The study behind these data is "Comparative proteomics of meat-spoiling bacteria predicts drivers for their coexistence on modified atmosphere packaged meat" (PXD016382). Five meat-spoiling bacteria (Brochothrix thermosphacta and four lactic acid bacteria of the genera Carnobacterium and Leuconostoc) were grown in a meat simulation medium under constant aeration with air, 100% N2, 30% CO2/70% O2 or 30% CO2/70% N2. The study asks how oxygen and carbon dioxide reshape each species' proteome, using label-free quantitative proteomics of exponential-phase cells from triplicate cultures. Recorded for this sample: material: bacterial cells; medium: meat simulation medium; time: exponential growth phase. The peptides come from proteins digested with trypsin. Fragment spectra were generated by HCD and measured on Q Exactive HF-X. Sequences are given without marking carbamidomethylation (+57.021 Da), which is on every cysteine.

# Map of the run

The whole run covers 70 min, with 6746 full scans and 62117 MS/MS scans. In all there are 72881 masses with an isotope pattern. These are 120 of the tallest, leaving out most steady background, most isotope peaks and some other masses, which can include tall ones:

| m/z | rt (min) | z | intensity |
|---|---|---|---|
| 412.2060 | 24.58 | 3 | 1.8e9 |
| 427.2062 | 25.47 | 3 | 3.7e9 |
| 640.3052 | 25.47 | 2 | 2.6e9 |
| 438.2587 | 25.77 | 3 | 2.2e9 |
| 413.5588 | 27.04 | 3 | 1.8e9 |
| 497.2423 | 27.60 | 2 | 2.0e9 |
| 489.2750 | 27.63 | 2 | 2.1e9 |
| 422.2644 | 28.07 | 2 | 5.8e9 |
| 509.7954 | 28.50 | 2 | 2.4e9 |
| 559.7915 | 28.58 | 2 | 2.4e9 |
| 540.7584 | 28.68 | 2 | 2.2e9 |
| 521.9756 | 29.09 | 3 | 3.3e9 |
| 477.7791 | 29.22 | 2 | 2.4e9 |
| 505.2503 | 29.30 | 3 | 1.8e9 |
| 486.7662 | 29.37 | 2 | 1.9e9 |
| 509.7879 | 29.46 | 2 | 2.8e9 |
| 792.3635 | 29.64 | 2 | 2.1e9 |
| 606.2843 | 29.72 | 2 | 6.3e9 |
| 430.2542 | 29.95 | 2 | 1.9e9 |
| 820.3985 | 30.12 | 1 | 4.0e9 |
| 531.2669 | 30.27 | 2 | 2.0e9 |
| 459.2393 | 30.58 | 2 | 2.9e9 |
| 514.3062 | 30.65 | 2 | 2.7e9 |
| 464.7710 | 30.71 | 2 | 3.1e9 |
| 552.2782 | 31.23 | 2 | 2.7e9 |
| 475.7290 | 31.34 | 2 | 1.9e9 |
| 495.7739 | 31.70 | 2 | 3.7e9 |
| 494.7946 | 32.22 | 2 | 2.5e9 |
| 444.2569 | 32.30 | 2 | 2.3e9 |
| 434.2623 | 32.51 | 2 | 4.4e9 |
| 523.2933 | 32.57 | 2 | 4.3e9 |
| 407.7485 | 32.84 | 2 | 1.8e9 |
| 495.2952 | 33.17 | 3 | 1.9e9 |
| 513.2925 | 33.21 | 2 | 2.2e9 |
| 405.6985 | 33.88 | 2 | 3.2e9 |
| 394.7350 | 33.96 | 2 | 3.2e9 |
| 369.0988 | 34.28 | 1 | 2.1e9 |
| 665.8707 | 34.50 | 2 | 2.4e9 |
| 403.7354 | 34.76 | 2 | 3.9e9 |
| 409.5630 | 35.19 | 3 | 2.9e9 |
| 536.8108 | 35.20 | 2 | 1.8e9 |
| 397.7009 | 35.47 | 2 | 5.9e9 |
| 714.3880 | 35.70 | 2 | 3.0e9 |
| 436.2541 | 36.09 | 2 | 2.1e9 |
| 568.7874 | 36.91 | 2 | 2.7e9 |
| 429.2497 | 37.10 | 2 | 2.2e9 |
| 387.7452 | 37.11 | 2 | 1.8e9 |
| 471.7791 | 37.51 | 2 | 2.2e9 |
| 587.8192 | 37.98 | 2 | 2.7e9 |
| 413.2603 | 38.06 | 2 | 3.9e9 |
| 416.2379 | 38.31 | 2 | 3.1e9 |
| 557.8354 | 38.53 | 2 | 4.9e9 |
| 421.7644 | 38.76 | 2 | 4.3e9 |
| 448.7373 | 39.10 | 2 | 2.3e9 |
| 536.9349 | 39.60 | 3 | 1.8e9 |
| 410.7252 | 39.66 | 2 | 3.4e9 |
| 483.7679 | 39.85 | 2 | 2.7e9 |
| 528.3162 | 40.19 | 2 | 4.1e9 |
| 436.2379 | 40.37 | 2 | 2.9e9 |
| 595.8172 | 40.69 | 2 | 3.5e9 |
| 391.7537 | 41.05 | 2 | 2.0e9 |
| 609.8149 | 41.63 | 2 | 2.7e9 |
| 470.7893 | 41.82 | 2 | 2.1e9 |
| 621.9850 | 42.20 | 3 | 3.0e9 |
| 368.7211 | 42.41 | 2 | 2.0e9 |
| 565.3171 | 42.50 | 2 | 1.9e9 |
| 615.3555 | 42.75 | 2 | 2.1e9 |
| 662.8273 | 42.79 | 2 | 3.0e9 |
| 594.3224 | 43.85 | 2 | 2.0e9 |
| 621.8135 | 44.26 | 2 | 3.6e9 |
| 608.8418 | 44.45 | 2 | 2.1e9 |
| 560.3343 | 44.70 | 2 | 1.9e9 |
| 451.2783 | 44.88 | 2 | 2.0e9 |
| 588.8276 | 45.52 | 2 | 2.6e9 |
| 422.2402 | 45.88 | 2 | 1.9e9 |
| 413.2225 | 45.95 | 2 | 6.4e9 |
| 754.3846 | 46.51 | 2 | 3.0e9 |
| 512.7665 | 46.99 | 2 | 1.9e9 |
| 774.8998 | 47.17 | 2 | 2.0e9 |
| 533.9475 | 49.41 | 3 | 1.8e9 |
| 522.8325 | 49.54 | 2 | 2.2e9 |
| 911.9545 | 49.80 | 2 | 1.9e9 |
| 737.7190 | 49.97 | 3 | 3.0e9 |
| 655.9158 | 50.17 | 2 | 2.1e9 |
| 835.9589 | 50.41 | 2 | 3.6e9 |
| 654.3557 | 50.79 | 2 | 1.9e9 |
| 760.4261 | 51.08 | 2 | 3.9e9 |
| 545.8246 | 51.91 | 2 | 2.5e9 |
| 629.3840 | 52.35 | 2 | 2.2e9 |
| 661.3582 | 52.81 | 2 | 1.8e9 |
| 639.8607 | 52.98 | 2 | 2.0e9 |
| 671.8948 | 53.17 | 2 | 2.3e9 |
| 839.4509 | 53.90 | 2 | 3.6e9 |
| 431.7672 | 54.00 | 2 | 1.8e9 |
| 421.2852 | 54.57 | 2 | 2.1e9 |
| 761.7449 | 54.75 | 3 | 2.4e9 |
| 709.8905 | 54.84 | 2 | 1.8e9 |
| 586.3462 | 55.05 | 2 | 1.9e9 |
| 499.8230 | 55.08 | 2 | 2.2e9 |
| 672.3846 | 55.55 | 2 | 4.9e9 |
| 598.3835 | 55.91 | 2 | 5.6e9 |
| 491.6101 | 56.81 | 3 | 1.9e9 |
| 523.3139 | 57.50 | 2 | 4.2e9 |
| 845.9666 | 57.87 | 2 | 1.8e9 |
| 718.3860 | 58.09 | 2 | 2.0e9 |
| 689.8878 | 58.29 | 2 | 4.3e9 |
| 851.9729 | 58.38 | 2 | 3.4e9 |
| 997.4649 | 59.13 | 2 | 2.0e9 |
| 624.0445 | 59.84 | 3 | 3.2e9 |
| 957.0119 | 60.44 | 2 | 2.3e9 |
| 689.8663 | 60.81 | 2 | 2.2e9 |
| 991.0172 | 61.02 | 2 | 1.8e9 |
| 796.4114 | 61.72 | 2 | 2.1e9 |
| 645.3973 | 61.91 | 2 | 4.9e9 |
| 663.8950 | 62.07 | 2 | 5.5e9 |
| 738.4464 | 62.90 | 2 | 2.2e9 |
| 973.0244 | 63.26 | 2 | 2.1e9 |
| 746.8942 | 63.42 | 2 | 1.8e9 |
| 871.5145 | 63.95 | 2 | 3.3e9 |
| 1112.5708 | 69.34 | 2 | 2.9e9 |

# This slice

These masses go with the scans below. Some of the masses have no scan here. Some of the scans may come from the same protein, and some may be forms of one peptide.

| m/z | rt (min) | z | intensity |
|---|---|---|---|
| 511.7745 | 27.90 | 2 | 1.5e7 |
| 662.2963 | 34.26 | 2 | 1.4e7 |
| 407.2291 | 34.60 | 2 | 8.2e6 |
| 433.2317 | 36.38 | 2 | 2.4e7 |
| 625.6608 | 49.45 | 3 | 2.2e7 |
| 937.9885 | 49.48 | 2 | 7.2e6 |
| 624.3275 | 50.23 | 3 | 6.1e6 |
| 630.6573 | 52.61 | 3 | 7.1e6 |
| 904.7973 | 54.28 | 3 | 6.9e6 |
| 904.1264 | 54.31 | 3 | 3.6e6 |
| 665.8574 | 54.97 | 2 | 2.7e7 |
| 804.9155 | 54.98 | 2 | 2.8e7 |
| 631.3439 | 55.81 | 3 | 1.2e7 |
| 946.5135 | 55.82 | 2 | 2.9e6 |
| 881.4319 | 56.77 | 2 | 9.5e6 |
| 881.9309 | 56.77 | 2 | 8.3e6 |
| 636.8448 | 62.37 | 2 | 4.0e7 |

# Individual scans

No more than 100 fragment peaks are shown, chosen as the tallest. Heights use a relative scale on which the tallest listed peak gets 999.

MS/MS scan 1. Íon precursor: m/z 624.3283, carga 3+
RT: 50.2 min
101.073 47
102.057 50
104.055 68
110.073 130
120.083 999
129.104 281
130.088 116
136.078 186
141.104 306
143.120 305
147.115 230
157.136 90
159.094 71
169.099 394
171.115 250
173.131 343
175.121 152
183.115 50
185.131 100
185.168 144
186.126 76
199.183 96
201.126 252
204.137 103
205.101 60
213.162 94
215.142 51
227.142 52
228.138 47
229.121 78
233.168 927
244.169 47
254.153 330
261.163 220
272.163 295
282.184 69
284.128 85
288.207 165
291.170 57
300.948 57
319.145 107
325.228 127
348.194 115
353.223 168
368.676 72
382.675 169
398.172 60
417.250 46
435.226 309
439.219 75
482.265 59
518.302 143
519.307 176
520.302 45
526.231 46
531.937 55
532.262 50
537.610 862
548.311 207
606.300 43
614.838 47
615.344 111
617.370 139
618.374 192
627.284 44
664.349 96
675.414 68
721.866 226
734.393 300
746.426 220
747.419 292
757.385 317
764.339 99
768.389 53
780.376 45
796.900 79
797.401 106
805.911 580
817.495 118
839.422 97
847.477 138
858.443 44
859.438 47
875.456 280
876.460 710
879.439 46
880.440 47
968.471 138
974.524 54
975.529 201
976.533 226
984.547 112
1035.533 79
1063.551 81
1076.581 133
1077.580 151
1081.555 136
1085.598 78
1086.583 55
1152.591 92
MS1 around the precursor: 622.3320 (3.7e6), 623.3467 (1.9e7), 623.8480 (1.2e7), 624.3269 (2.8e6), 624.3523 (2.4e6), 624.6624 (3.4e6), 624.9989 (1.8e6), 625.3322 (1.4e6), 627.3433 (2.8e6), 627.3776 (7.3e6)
Top candidate: LFPADNQTHLWLSGSGK [99%]
Annotation: immonium Q at 101.07, immonium H at 110.07, immonium F at 120.08, y1-H2O at 129.10, y1-NH3 at 130.09, y1 at 147.12, immonium W at 159.09, y2-H2O at 186.13, y2 at 204.14, a2 at 233.17, b2 at 261.16, internal PAD at 284.13, y3 at 291.17, y4 at 348.19, internal PADN at 398.17, y5 at 435.23, internal PADNQ at 526.23, y15^3 at 537.61, y6 at 548.31, internal PADNQT at 627.28, y12^2 at 664.35, y13^2 at 721.87, y7 at 734.39, y14^2 at 757.39, y15-H2O^2 at 796.90, y15-NH3^2 at 797.40, y15^2 at 805.91, y8 at 847.48, y16^2 at 879.44, y9 at 984.55, y10 at 1085.60
Apparently also in the isolation window: GLTVEEVTELR/2 at m/z 623.35, with b2 at 171.12, y1 at 175.12, b3 at 272.16, y2 at 288.21, y3 at 417.25, y4 at 518.30, y5 at 617.37, y7 at 875.46, y8 at 974.52

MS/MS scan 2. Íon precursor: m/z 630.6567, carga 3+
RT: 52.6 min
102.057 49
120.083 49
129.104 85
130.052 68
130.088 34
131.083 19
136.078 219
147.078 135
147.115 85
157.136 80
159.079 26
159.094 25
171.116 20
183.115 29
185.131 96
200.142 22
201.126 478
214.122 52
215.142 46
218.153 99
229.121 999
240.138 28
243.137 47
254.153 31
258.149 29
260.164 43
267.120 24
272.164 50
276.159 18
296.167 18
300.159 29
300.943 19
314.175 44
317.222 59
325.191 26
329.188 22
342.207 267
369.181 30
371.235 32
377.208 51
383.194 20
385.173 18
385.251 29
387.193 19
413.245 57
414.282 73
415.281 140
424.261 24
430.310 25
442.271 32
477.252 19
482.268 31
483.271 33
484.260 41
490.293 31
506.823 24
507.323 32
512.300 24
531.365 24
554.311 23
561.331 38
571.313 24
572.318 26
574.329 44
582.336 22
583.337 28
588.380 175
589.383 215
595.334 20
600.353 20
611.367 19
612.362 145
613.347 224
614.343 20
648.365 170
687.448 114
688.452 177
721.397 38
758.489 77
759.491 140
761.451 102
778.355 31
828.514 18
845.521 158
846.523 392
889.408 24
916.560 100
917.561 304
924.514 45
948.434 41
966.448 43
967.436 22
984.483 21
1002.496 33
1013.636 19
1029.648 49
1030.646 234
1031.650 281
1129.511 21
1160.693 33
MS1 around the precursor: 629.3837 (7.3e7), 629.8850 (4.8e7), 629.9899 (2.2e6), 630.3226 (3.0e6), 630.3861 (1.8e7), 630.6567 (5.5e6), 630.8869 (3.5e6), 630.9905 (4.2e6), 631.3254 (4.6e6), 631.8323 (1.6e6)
Top candidate: KYNAWDSTYLSALTEK [90%]
Annotation: immonium E at 102.06, y1-H2O at 129.10, y1-NH3 at 130.09, immonium Y at 136.08, y1 at 147.12, immonium W at 159.09, y2-H2O at 258.15, y5-H2O^2 at 272.16, y2 at 276.16, y3 at 377.21, b4 at 477.25, y4 at 490.29, y5 at 561.33, y6 at 648.37, y7 at 761.45, b6 at 778.36, y8 at 924.51, b8-H2O at 948.43, b8 at 966.45, b9 at 1129.51
Apparently also in the isolation window: VELASAVGTLVAK/2 at m/z 629.38, with y2 at 218.15, b2 at 229.12, y3 at 317.22, b3 at 342.21, b4 at 413.25, y4 at 430.31, b6 at 571.31, y6 at 588.38, y7 at 687.45, y8 at 758.49, y9 at 845.52, y10 at 916.56, y11 at 1029.65

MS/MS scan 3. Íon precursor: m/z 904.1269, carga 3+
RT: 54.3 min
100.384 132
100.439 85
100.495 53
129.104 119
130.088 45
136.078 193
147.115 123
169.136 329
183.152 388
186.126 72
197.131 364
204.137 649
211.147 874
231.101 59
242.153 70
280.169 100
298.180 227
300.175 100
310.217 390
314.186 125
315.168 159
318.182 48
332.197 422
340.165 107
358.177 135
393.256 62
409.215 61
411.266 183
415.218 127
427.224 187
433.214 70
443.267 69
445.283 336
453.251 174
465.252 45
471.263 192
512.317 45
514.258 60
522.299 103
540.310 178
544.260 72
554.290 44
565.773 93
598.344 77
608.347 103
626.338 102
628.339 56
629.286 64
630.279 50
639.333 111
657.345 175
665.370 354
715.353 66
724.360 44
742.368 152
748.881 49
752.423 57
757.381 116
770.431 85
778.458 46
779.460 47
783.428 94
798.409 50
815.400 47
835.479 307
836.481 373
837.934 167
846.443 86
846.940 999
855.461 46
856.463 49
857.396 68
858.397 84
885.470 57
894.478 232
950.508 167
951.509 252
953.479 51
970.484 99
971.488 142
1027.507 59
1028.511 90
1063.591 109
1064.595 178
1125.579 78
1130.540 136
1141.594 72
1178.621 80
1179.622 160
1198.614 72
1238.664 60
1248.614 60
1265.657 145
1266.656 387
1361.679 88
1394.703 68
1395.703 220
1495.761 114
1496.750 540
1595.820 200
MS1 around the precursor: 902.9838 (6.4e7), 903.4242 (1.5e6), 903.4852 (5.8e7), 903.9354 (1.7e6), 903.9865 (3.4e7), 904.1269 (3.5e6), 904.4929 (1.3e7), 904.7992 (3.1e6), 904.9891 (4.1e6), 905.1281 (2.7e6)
Top candidate: LQYHIQPTSGLLNDPNGFSYFNGK [90%]
Annotation: y1-H2O at 129.10, y1-NH3 at 130.09, immonium Y at 136.08, y1 at 147.12, y2-H2O at 186.13, y2 at 204.14, b2 at 242.15, y3 at 318.18, y6^2 at 358.18, y4 at 465.25, b10-H2O^2 at 554.29, y10^2 at 565.77, y6 at 715.35, b6 at 783.43, y19^2 at 1028.51, b10 at 1125.58, y10 at 1130.54, b11 at 1238.66
Apparently also in the isolation window: IPVTESDLDGLGYLQGK/2 at m/z 902.98, with b2 at 211.15, b3 at 310.22, y3 at 332.20, b4 at 411.27, y4 at 445.28, b5 at 540.31, y5 at 608.35, y6 at 665.37, b7 at 742.37, y7 at 778.46, y8 at 835.48, b8 at 855.46, y9 at 950.51, b9 at 970.48, b10 at 1027.51, y10 at 1063.59, y11 at 1178.62, y12 at 1265.66, y13 at 1394.70

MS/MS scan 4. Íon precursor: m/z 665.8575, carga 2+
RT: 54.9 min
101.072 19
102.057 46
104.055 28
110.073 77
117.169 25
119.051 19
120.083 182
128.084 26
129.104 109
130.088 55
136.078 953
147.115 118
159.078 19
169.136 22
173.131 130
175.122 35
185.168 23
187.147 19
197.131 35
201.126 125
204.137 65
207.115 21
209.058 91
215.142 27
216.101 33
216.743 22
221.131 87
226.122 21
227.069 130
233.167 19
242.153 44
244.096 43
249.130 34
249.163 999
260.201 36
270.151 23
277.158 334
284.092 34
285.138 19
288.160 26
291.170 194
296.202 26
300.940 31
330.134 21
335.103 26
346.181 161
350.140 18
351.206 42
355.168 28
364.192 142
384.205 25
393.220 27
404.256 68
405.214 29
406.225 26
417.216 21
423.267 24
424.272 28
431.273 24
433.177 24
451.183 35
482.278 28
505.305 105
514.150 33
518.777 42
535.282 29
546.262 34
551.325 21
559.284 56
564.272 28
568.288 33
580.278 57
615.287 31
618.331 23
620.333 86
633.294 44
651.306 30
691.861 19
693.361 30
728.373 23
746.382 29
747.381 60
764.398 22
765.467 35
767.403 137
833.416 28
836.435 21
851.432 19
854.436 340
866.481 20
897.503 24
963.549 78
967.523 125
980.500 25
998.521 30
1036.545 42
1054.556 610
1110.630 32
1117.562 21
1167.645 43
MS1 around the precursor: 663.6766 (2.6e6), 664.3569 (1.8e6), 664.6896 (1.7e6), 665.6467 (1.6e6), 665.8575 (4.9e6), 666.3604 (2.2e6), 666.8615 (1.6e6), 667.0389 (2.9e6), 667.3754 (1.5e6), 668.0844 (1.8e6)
Top candidate: YLSLSFDTISGK [99%]
Annotation: immonium F at 120.08, y1-H2O at 129.10, y1-NH3 at 130.09, immonium Y at 136.08, y1 at 147.12, internal LS-CO at 173.13, internal TI-CO at 187.15, internal TI-H2O at 197.13, internal LS at 201.13, y2 at 204.14, internal TI at 215.14, a2 at 249.16, internal SLS-H2O at 270.15, b2 at 277.16, internal SLS at 288.16, y3 at 291.17, b3-H2O at 346.18, internal SFD at 350.14, b3 at 364.19, y7^2 at 384.21, y4 at 404.26, y5 at 505.31, y10-H2O^2 at 518.78, y6 at 620.33, y7 at 767.40, y8 at 854.44, y9 at 967.52, y10-H2O at 1036.55, y10 at 1054.56, y11 at 1167.65

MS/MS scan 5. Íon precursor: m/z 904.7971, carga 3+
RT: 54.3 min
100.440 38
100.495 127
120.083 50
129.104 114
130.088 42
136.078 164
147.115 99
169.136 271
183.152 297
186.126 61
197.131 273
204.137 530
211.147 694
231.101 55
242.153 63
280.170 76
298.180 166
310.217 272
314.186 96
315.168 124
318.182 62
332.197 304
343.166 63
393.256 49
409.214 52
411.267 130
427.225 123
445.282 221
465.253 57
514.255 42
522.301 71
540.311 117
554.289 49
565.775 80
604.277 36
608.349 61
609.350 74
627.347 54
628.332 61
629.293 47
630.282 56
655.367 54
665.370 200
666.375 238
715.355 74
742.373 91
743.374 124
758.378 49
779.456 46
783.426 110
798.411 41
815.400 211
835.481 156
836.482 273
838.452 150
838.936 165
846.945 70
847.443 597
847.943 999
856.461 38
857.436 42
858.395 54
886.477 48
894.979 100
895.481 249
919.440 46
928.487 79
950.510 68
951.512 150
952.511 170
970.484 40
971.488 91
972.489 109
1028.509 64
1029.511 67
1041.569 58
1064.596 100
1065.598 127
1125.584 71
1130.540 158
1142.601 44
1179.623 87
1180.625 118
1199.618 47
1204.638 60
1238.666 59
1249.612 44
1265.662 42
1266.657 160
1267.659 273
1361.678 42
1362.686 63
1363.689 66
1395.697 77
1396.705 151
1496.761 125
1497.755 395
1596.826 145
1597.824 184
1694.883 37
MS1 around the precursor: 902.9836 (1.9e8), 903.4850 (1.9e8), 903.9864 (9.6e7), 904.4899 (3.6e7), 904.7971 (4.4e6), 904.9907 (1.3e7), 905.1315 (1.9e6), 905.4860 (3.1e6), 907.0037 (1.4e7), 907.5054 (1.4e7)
Top candidate: LQYHIQPTSGLLNDPNGFSYFNGK isolated at M+2 [90%]
Annotation: immonium F at 120.08, y1-H2O at 129.10, y1-NH3 at 130.09, immonium Y at 136.08, y1 at 147.12, y2-H2O at 186.13, y2 at 204.14, b2 at 242.15, y3 at 318.18, y4 at 465.25, b10-H2O^2 at 554.29, y10^2 at 565.78, b5 at 655.37, y6 at 715.36, b6 at 783.43, y8 at 919.44, y19^2 at 1028.51, b10 at 1125.58, y10 at 1130.54, b11 at 1238.67

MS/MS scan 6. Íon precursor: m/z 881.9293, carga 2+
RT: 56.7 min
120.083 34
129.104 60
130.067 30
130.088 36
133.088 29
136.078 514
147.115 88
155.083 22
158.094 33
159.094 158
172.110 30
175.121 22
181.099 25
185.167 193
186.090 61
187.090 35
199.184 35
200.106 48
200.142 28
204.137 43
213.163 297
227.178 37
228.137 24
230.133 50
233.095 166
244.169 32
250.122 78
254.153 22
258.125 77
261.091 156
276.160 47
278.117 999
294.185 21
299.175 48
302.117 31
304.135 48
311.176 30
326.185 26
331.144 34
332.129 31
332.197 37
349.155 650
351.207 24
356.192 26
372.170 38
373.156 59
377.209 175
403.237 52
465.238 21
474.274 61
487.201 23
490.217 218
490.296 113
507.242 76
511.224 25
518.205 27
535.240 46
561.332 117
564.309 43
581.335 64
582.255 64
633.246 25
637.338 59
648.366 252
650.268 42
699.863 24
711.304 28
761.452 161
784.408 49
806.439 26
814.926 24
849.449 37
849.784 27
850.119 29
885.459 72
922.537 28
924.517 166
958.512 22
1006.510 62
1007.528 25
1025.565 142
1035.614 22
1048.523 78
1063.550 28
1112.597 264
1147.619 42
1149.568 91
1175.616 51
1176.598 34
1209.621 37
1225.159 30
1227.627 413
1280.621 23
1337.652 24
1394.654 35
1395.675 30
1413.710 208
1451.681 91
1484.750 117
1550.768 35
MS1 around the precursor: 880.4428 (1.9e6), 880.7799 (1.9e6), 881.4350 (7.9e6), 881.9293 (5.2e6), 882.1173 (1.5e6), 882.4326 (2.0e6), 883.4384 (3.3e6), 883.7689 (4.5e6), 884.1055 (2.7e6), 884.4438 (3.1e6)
Top candidate: YNAWDSTYLSALTEK isolated at M+1 [99%]
Annotation: y1-H2O at 129.10, y1-NH3 at 130.09, immonium Y at 136.08, y1 at 147.12, internal NA-CO at 158.09, immonium W at 159.09, internal NA at 186.09, a2 at 250.12, b2-NH3 at 261.09, y2 at 276.16, b2 at 278.12, internal WD at 302.12, b3-H2O at 331.14, b3-NH3 at 332.13, b3 at 349.16, internal NAW at 372.17, internal AWD at 373.16, y3 at 377.21, internal STYL at 465.24, internal NAWD at 487.20, y4 at 490.30, a4 at 507.24, b4 at 535.24, y5 at 561.33, y6 at 648.37, b5 at 650.27, y7 at 761.45, y8 at 924.52, y9 at 1025.57, y10 at 1112.60, y11-H2O at 1209.62, y11 at 1227.63, y12 at 1413.71, y13 at 1484.75

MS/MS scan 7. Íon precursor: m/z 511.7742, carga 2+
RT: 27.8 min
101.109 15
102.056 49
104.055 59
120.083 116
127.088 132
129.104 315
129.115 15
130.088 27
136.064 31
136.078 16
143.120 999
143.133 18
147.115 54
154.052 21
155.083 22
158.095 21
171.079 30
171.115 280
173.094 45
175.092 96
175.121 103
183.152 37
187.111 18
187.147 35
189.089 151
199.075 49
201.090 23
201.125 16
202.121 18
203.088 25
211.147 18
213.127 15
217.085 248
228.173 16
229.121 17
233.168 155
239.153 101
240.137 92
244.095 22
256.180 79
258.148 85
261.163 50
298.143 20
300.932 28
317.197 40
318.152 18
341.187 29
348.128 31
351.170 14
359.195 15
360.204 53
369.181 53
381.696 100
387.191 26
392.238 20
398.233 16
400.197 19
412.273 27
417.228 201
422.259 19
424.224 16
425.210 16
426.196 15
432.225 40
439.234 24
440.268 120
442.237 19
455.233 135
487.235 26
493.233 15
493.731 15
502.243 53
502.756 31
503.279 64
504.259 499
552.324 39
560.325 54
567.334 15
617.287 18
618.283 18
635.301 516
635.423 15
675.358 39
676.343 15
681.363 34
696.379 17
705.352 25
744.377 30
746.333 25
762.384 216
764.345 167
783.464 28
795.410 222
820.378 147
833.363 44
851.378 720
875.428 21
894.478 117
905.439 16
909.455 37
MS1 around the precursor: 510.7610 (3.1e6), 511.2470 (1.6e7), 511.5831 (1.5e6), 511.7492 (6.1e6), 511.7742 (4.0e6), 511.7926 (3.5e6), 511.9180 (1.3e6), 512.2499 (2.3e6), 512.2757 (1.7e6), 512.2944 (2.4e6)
Top candidate: LFSDKDAAR [90%]
Annotation: immonium K at 101.11, immonium F at 120.08, immonium R at 129.12, y1-NH3 at 158.10, y1 at 175.12, a2 at 233.17, b2 at 261.16, y3 at 317.20, y7^2 at 381.70, y4 at 432.23, y8^2 at 455.23, y5 at 560.33, y6 at 675.36, y7-H2O at 744.38, y7 at 762.38, y8 at 909.46

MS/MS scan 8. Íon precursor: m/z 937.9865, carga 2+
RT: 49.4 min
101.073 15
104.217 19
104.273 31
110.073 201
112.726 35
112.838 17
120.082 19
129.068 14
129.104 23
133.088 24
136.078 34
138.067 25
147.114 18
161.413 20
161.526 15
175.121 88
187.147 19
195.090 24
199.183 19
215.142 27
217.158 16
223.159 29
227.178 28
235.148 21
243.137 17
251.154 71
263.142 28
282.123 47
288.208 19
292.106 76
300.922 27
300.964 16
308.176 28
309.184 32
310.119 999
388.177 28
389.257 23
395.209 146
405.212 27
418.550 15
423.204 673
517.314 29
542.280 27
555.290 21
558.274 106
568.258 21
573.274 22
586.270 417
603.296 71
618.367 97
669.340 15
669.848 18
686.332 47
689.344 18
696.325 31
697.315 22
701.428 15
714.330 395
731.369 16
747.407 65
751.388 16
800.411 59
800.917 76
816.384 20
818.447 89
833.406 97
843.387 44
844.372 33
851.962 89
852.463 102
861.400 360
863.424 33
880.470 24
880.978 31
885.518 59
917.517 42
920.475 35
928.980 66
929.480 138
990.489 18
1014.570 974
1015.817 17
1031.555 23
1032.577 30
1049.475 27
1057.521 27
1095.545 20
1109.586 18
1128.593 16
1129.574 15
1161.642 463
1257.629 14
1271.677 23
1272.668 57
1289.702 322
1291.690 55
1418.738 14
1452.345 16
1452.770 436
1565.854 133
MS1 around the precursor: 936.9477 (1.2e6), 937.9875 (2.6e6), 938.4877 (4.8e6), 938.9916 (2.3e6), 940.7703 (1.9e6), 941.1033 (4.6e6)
Top candidate: DGHLYQFPVAETQTLR [99%]
Annotation: immonium Q at 101.07, immonium H at 110.07, immonium F at 120.08, immonium Y at 136.08, y1 at 175.12, internal TL-CO at 187.15, internal GH at 195.09, internal TL at 215.14, internal HL-CO at 223.16, internal HL at 251.15, a3 at 282.12, y2 at 288.21, b3-H2O at 292.11, internal GHL at 308.18, b3 at 310.12, y3 at 389.26, a4 at 395.21, b4 at 423.20, y4 at 517.31, internal HLYQ at 542.28, a5 at 558.27, b5-H2O at 568.26, b5 at 586.27, y5 at 618.37, a6 at 686.33, b6-H2O at 696.33, b6 at 714.33, y6 at 747.41, y7 at 818.45, a7 at 833.41, b7-H2O at 843.39, b7-NH3 at 844.37, y14^2 at 851.96, y14^2 iso1 at 852.46, b7 at 861.40, y15^2 at 880.47, y15^2 iso1 at 880.98, y8 at 917.52, p-H2O^2 at 928.98, p-NH3^2 at 929.48, y9 at 1014.57, b9 at 1057.52, y10 at 1161.64, y11-NH3 at 1272.67, y11 at 1289.70, y12 at 1452.77, y13 at 1565.85

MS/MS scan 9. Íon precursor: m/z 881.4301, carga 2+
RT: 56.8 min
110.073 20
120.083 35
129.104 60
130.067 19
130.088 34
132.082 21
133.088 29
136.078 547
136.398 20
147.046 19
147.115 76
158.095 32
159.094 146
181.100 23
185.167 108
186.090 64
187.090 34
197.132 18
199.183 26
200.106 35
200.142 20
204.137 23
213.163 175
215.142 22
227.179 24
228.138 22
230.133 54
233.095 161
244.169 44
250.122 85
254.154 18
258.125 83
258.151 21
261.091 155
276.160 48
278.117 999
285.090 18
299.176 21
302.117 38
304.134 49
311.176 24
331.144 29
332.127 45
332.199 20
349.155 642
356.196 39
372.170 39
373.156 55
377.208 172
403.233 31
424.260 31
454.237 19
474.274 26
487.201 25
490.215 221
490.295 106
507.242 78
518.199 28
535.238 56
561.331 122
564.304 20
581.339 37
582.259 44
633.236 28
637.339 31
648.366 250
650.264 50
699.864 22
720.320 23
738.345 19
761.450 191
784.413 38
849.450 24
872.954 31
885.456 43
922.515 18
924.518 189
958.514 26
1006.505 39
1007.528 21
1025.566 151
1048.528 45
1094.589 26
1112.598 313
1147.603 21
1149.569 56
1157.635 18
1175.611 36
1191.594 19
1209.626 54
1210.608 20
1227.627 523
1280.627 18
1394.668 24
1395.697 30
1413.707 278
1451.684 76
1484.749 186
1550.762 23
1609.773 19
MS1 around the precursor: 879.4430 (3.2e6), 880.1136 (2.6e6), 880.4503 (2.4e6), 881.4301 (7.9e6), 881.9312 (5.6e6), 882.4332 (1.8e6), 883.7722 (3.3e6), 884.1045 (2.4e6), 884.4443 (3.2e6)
Against scan 2, this peptide measures about 128.10 Da lighter. Shared peaks include that scan's y1, y2, y3, y4, y5, y6, y7 and y8. Shifted by that mass: that scan's b4 to 349.16 (b3 here), b6 to 650.26 (b5 here).
Top candidate: YNAWDSTYLSALTEK [99%]
Annotation: y1-H2O at 129.10, y1-NH3 at 130.09, immonium Y at 136.08, y1 at 147.12, internal NA-CO at 158.10, immonium W at 159.09, internal NA at 186.09, internal LT-H2O at 197.13, internal LT at 215.14, internal AW-CO at 230.13, a2 at 250.12, internal AW at 258.13, y2-H2O at 258.15, b2-NH3 at 261.09, y2 at 276.16, b2 at 278.12, internal WD at 302.12, b3-H2O at 331.14, b3-NH3 at 332.13, b3 at 349.16, internal NAW at 372.17, internal AWD at 373.16, y3 at 377.21, internal NAWD at 487.20, y4 at 490.30, a4 at 507.24, b4 at 535.24, y5 at 561.33, b5-NH3 at 633.24, y6 at 648.37, b5 at 650.26, y7 at 761.45, y8 at 924.52, y9 at 1025.57, y10-H2O at 1094.59, y10 at 1112.60, y11-H2O at 1209.63, y11-NH3 at 1210.61, y11 at 1227.63, y12-H2O at 1395.70, y12 at 1413.71, y13 at 1484.75
Apparently also in the isolation window: VLVGGGMTYTFYAAQGK/2 at m/z 881.96, with y2 at 204.14, b2 at 213.16, y3 at 332.20, y4 at 403.23, y5 at 474.27, y6 at 637.34, y7 at 784.41, y8 at 885.46, y9 at 1048.53, y10 at 1149.57, y13 at 1394.67, y14 at 1451.68, y15 at 1550.76

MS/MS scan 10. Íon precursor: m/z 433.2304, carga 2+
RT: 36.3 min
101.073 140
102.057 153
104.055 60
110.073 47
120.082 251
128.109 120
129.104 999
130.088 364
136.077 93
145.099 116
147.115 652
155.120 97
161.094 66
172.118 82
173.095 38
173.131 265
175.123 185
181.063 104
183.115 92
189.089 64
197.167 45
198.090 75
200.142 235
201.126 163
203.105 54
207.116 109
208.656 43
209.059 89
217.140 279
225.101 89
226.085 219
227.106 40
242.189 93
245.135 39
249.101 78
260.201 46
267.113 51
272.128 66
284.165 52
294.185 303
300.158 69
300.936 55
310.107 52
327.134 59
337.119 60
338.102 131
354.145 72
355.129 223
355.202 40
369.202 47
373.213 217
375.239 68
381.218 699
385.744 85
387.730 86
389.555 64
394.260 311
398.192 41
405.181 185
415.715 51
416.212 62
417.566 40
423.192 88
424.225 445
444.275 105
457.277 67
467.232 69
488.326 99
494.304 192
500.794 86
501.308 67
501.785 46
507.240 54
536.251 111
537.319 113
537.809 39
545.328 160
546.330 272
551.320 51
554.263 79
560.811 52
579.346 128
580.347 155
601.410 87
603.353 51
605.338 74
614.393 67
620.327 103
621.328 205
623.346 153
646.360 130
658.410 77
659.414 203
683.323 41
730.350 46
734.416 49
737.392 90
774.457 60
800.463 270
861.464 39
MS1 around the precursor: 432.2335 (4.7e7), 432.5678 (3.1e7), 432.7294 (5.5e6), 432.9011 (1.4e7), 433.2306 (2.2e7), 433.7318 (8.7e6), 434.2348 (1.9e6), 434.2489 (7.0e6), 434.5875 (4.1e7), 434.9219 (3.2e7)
Top candidate: QNELSFK [99%]
Annotation: a1 at 101.07, immonium E at 102.06, immonium F at 120.08, y1-H2O at 129.10, y1-NH3 at 130.09, y1 at 147.12, b2-H2O at 225.10, b2-NH3 at 226.09, y2 at 294.19, b3-H2O at 354.15, b3-NH3 at 355.13, y6^2 at 369.20, y3 at 381.22, p-H2O^2 at 424.23, b4-H2O at 467.23, y4 at 494.30, b5-H2O at 554.26, y5-H2O at 605.34, y5 at 623.35, y6 at 737.39

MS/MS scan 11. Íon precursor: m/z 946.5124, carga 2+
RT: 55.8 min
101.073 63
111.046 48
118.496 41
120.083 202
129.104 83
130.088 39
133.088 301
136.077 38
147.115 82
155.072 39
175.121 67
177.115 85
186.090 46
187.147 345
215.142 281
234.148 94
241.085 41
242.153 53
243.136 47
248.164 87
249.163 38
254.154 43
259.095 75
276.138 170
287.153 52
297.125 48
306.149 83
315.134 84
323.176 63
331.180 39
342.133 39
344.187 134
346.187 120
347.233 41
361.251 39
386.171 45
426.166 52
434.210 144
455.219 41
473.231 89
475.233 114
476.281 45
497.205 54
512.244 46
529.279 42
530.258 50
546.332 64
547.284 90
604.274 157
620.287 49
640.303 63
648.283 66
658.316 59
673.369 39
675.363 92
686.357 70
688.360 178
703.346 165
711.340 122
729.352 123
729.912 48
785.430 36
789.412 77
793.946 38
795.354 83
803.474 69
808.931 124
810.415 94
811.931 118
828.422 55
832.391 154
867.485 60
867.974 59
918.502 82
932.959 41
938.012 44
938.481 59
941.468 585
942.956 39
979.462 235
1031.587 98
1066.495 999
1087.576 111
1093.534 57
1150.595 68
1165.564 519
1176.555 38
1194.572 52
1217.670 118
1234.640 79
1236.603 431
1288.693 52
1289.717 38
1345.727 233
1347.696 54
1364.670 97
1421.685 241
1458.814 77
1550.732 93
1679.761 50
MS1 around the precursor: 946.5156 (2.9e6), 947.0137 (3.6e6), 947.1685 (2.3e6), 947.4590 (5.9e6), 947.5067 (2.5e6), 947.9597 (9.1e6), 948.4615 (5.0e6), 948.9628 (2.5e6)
Top candidate: SAFQLGAWLDKEGQLTK [99%]
Annotation: immonium Q at 101.07, immonium F at 120.08, y1-H2O at 129.10, y1-NH3 at 130.09, y1 at 147.12, y2 at 248.16, b3 at 306.15, y3 at 361.25, b4 at 434.21, b5-H2O at 529.28, y5 at 546.33, y12^2 at 673.37, y13^2 at 729.91, y14-NH3^2 at 785.43, y14^2 at 793.95, y7 at 803.47, y15^2 at 867.49, y8 at 918.50, y9 at 1031.59, y10 at 1217.67, y12 at 1345.73, y13 at 1458.81
Apparently also in the isolation window: TLEEGQAVSFEVEEGNR/2 at m/z 947.45, with y1 at 175.12, b2 at 215.14, b3 at 344.19, y3 at 346.19, b4 at 473.23, y4 at 475.23, y5 at 604.27, b6 at 658.32, y6 at 703.35, b7 at 729.35, b8 at 828.42, y7 at 832.39, y8 at 979.46, y9 at 1066.50, y10 at 1165.56, y11 at 1236.60, y12 at 1364.67, y13 at 1421.69, y14 at 1550.73

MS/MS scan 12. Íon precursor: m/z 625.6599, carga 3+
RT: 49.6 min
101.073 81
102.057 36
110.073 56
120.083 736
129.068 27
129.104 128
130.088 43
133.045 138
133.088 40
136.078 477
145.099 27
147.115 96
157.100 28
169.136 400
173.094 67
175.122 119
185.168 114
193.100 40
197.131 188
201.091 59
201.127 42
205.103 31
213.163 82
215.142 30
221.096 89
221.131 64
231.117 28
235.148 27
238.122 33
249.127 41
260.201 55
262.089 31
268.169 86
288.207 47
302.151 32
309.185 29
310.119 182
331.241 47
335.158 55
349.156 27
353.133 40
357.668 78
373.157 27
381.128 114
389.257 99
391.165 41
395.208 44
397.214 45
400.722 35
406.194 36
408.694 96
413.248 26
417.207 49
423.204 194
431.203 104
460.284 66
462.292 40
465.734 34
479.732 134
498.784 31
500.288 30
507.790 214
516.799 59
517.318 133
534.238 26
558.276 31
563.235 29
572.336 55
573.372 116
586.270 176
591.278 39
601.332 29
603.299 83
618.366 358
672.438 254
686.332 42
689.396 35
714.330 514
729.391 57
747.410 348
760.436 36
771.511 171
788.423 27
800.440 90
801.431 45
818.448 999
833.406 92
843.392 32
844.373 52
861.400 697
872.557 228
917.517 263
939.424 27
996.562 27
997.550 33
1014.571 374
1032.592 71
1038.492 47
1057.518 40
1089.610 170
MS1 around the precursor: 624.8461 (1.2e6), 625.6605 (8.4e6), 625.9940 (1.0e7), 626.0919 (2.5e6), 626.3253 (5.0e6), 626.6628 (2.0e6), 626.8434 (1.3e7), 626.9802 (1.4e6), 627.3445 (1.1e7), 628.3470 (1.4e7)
Same neutral mass as scan 8, in a different charge state and at about the same time. The peaks in common include that scan's y2, y3, y4, y5, y6, y7, y8 and y9.
Top candidate: DGHLYQFPVAETQTLR [99%]
Annotation: immonium Q at 101.07, immonium E at 102.06, immonium H at 110.07, immonium F at 120.08, immonium Y at 136.08, internal PV-CO at 169.14, internal AE-CO at 173.09, y1 at 175.12, internal PV at 197.13, internal AE at 201.09, internal TL at 215.14, internal PVA at 268.17, y2 at 288.21, b3 at 310.12, b6-NH3^2 at 349.16, b6^2 at 357.67, y3 at 389.26, a4 at 395.21, internal PVAE at 397.21, y7-H2O^2 at 400.72, b4 at 423.20, b7^2 at 431.20, b8^2 at 479.73, y9-H2O^2 at 498.78, y4-NH3 at 500.29, y9^2 at 507.79, y4 at 517.32, a5 at 558.28, b5 at 586.27, y5 at 618.37, a6 at 686.33, b6 at 714.33, y6 at 747.41, y7-H2O at 800.44, y7 at 818.45, a7 at 833.41, b7-H2O at 843.39, b7-NH3 at 844.37, b7 at 861.40, y8 at 917.52, y9-H2O at 996.56, y9-NH3 at 997.55, y9 at 1014.57, b9 at 1057.52

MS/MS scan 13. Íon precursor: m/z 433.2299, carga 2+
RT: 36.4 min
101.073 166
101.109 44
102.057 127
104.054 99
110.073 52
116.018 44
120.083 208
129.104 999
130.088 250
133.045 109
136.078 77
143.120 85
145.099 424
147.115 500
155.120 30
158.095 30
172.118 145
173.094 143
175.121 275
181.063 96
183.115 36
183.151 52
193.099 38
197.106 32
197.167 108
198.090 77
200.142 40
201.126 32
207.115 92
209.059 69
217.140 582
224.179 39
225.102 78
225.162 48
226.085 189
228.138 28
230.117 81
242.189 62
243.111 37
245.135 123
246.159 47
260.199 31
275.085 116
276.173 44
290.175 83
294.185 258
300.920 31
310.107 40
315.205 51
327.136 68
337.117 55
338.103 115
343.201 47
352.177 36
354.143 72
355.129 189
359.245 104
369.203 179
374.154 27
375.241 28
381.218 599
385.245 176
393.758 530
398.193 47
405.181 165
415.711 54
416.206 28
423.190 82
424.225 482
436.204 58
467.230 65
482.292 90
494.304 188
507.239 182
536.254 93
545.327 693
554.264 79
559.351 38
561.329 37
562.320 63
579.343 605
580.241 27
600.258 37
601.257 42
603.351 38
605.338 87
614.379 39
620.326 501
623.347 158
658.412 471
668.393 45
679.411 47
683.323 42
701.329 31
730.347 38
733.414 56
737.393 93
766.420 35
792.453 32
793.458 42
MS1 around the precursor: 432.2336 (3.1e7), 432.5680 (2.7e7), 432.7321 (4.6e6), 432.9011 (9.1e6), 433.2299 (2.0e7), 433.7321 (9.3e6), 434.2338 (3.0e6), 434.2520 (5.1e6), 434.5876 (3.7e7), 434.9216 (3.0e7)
The same precursor as scan 10 and at about the same time. Shared peaks include that scan's y1, y2, y3, y4, y5, y6 and y6^2.
Top candidate: QNELSFK [99%]
Annotation: a1 at 101.07, immonium K at 101.11, immonium E at 102.06, immonium F at 120.08, y1-H2O at 129.10, y1-NH3 at 130.09, y1 at 147.12, b2-H2O at 225.10, b2-NH3 at 226.09, b2 at 243.11, y2-H2O at 276.17, y2 at 294.19, b3-H2O at 354.14, b3-NH3 at 355.13, y6^2 at 369.20, y3 at 381.22, p-H2O^2 at 424.23, b4-H2O at 467.23, y4 at 494.30, b5-H2O at 554.26, y5-H2O at 605.34, y5 at 623.35, b6-H2O at 701.33, y6 at 737.39
Apparently also in the isolation window: TAGLCNVPIGHR/3 at m/z 432.23, with b2 at 173.09, y1 at 175.12, b3 at 230.12, b4 at 343.20, y4 at 482.29, y5 at 579.34, y7 at 792.45

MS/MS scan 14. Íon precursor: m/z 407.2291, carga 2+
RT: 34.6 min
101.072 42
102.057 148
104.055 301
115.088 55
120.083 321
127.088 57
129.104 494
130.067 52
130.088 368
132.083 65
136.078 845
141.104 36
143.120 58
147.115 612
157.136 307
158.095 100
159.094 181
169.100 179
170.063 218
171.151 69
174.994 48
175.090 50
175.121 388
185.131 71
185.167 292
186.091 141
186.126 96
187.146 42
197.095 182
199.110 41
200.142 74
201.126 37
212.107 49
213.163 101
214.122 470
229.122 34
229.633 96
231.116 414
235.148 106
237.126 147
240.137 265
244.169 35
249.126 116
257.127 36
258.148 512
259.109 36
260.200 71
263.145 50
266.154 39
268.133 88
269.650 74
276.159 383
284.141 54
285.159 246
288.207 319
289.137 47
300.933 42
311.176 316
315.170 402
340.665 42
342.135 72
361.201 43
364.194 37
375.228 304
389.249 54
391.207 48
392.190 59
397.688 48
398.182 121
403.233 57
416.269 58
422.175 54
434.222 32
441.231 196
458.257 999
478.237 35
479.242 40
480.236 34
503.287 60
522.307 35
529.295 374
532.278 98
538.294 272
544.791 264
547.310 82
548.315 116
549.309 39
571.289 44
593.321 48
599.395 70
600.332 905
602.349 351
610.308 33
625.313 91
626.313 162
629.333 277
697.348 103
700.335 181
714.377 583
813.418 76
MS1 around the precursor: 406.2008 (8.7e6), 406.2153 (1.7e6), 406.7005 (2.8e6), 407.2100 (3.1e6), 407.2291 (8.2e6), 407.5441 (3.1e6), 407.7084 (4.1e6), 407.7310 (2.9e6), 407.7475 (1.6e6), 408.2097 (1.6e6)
Top candidate: VNAAPWR [99%]
Annotation: y1-NH3 at 158.10, immonium W at 159.09, y1 at 175.12, a2 at 186.13, b2-NH3 at 197.10, b2 at 214.12, internal AAP at 240.14, internal NAA at 257.13, b3-NH3 at 268.13, b3 at 285.16, y2 at 361.20, y3-NH3 at 441.23, y3 at 458.26, y4 at 529.30, y5 at 600.33, y6-NH3 at 697.35, y6 at 714.38

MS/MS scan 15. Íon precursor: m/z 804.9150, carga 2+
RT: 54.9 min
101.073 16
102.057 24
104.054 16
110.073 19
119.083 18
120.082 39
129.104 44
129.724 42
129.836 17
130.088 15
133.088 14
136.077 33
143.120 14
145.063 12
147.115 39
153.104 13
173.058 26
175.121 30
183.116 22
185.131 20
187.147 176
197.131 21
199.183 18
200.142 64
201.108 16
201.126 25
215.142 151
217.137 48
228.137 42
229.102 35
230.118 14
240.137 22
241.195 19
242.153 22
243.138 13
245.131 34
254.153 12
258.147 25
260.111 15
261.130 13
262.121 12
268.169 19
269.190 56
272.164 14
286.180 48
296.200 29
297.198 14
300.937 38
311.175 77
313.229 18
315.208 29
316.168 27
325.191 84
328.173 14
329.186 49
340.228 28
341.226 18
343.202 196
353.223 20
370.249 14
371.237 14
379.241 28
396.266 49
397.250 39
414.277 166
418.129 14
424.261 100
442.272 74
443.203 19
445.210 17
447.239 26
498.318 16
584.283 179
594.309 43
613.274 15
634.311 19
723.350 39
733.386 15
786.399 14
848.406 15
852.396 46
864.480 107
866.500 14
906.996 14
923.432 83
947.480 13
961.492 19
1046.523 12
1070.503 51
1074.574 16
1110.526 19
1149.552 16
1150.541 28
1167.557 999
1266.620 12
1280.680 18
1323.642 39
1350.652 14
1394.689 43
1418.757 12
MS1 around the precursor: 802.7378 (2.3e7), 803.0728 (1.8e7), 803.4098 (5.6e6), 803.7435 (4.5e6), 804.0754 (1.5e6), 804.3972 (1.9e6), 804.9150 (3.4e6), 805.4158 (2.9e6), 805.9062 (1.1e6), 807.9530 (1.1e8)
Top candidate: TLAGVPFAEEFGNTR [99%]
Annotation: immonium E at 102.06, immonium F at 120.08, y1 at 175.12, internal LA at 185.13, a2 at 187.15, b2-H2O at 197.13, b2 at 215.14, internal PF-CO at 217.14, internal AGV at 228.14, internal LAG at 242.15, internal PF at 245.13, internal GVP at 254.15, b3-H2O at 268.17, b3 at 286.18, a4 at 315.21, internal PFA at 316.17, b4-H2O at 325.19, internal LAGV at 341.23, b4 at 343.20, a5 at 414.28, b5-H2O at 424.26, b5 at 442.27, y4 at 447.24, y10^2 at 584.28, y5 at 594.31, y6 at 723.35, y7 at 852.40, y8 at 923.43, y9 at 1070.50, y10-H2O at 1149.55, y10-NH3 at 1150.54, y10 at 1167.56, y11 at 1266.62, y12 at 1323.64, y13 at 1394.69

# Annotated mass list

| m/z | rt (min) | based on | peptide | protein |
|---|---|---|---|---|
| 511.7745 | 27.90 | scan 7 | LFSDKDAAR | Sucrose-6-phosphate hydrolase (A0A5F0MG11) |
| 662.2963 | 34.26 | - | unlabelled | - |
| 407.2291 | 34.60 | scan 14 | VNAAPWR | Sucrose-6-phosphate hydrolase (A0A5F0MG11) |
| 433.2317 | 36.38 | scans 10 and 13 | QNELSFK | Sucrose-6-phosphate hydrolase (A0A5F0MG11) |
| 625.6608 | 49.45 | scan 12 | DGHLYQFPVAETQTLR | Sucrose-6-phosphate hydrolase (A0A5F0MG11) |
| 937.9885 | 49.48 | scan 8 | DGHLYQFPVAETQTLR | Sucrose-6-phosphate hydrolase (A0A5F0MG11) |
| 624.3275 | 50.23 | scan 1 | LFPADNQTHLWLSGSGK | Sucrose-6-phosphate hydrolase (A0A5F0MG11) |
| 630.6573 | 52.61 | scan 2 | KYNAWDSTYLSALTEK | Sucrose-6-phosphate hydrolase (A0A5F0MG11) |
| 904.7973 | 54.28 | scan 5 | LQYHIQPTSGLLNDPNGFSYFNGK isolated at M+2 | Sucrose-6-phosphate hydrolase (A0A5F0MG11) |
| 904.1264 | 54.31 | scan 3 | LQYHIQPTSGLLNDPNGFSYFNGK | Sucrose-6-phosphate hydrolase (A0A5F0MG11) |
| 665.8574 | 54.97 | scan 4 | YLSLSFDTISGK | Sucrose-6-phosphate hydrolase (A0A5F0MG11) |
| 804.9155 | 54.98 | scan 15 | TLAGVPFAEEFGNTR | Sucrose-6-phosphate hydrolase (A0A5F0MG11) |
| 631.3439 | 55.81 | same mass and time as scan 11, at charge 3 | SAFQLGAWLDKEGQLTK | Sucrose-6-phosphate hydrolase (A0A5F0MG11) |
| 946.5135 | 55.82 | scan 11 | SAFQLGAWLDKEGQLTK | Sucrose-6-phosphate hydrolase (A0A5F0MG11) |
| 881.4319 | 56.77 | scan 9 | YNAWDSTYLSALTEK | Sucrose-6-phosphate hydrolase (A0A5F0MG11) |
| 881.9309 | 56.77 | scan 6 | YNAWDSTYLSALTEK isolated at M+1 | Sucrose-6-phosphate hydrolase (A0A5F0MG11) |
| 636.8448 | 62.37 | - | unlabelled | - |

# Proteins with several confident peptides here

- Scans 1, 2, 3, 4, 5, 6, 7, 8, 9, 10, 11, 12, 13, 14 and 15: 11 peptides of Sucrose-6-phosphate hydrolase (CKN69_04530, A0A5F0MG11). These scans cover residues 12-58, 134-150, 333-355, 389-409, 415-429 and 465-481 of its 494 residues.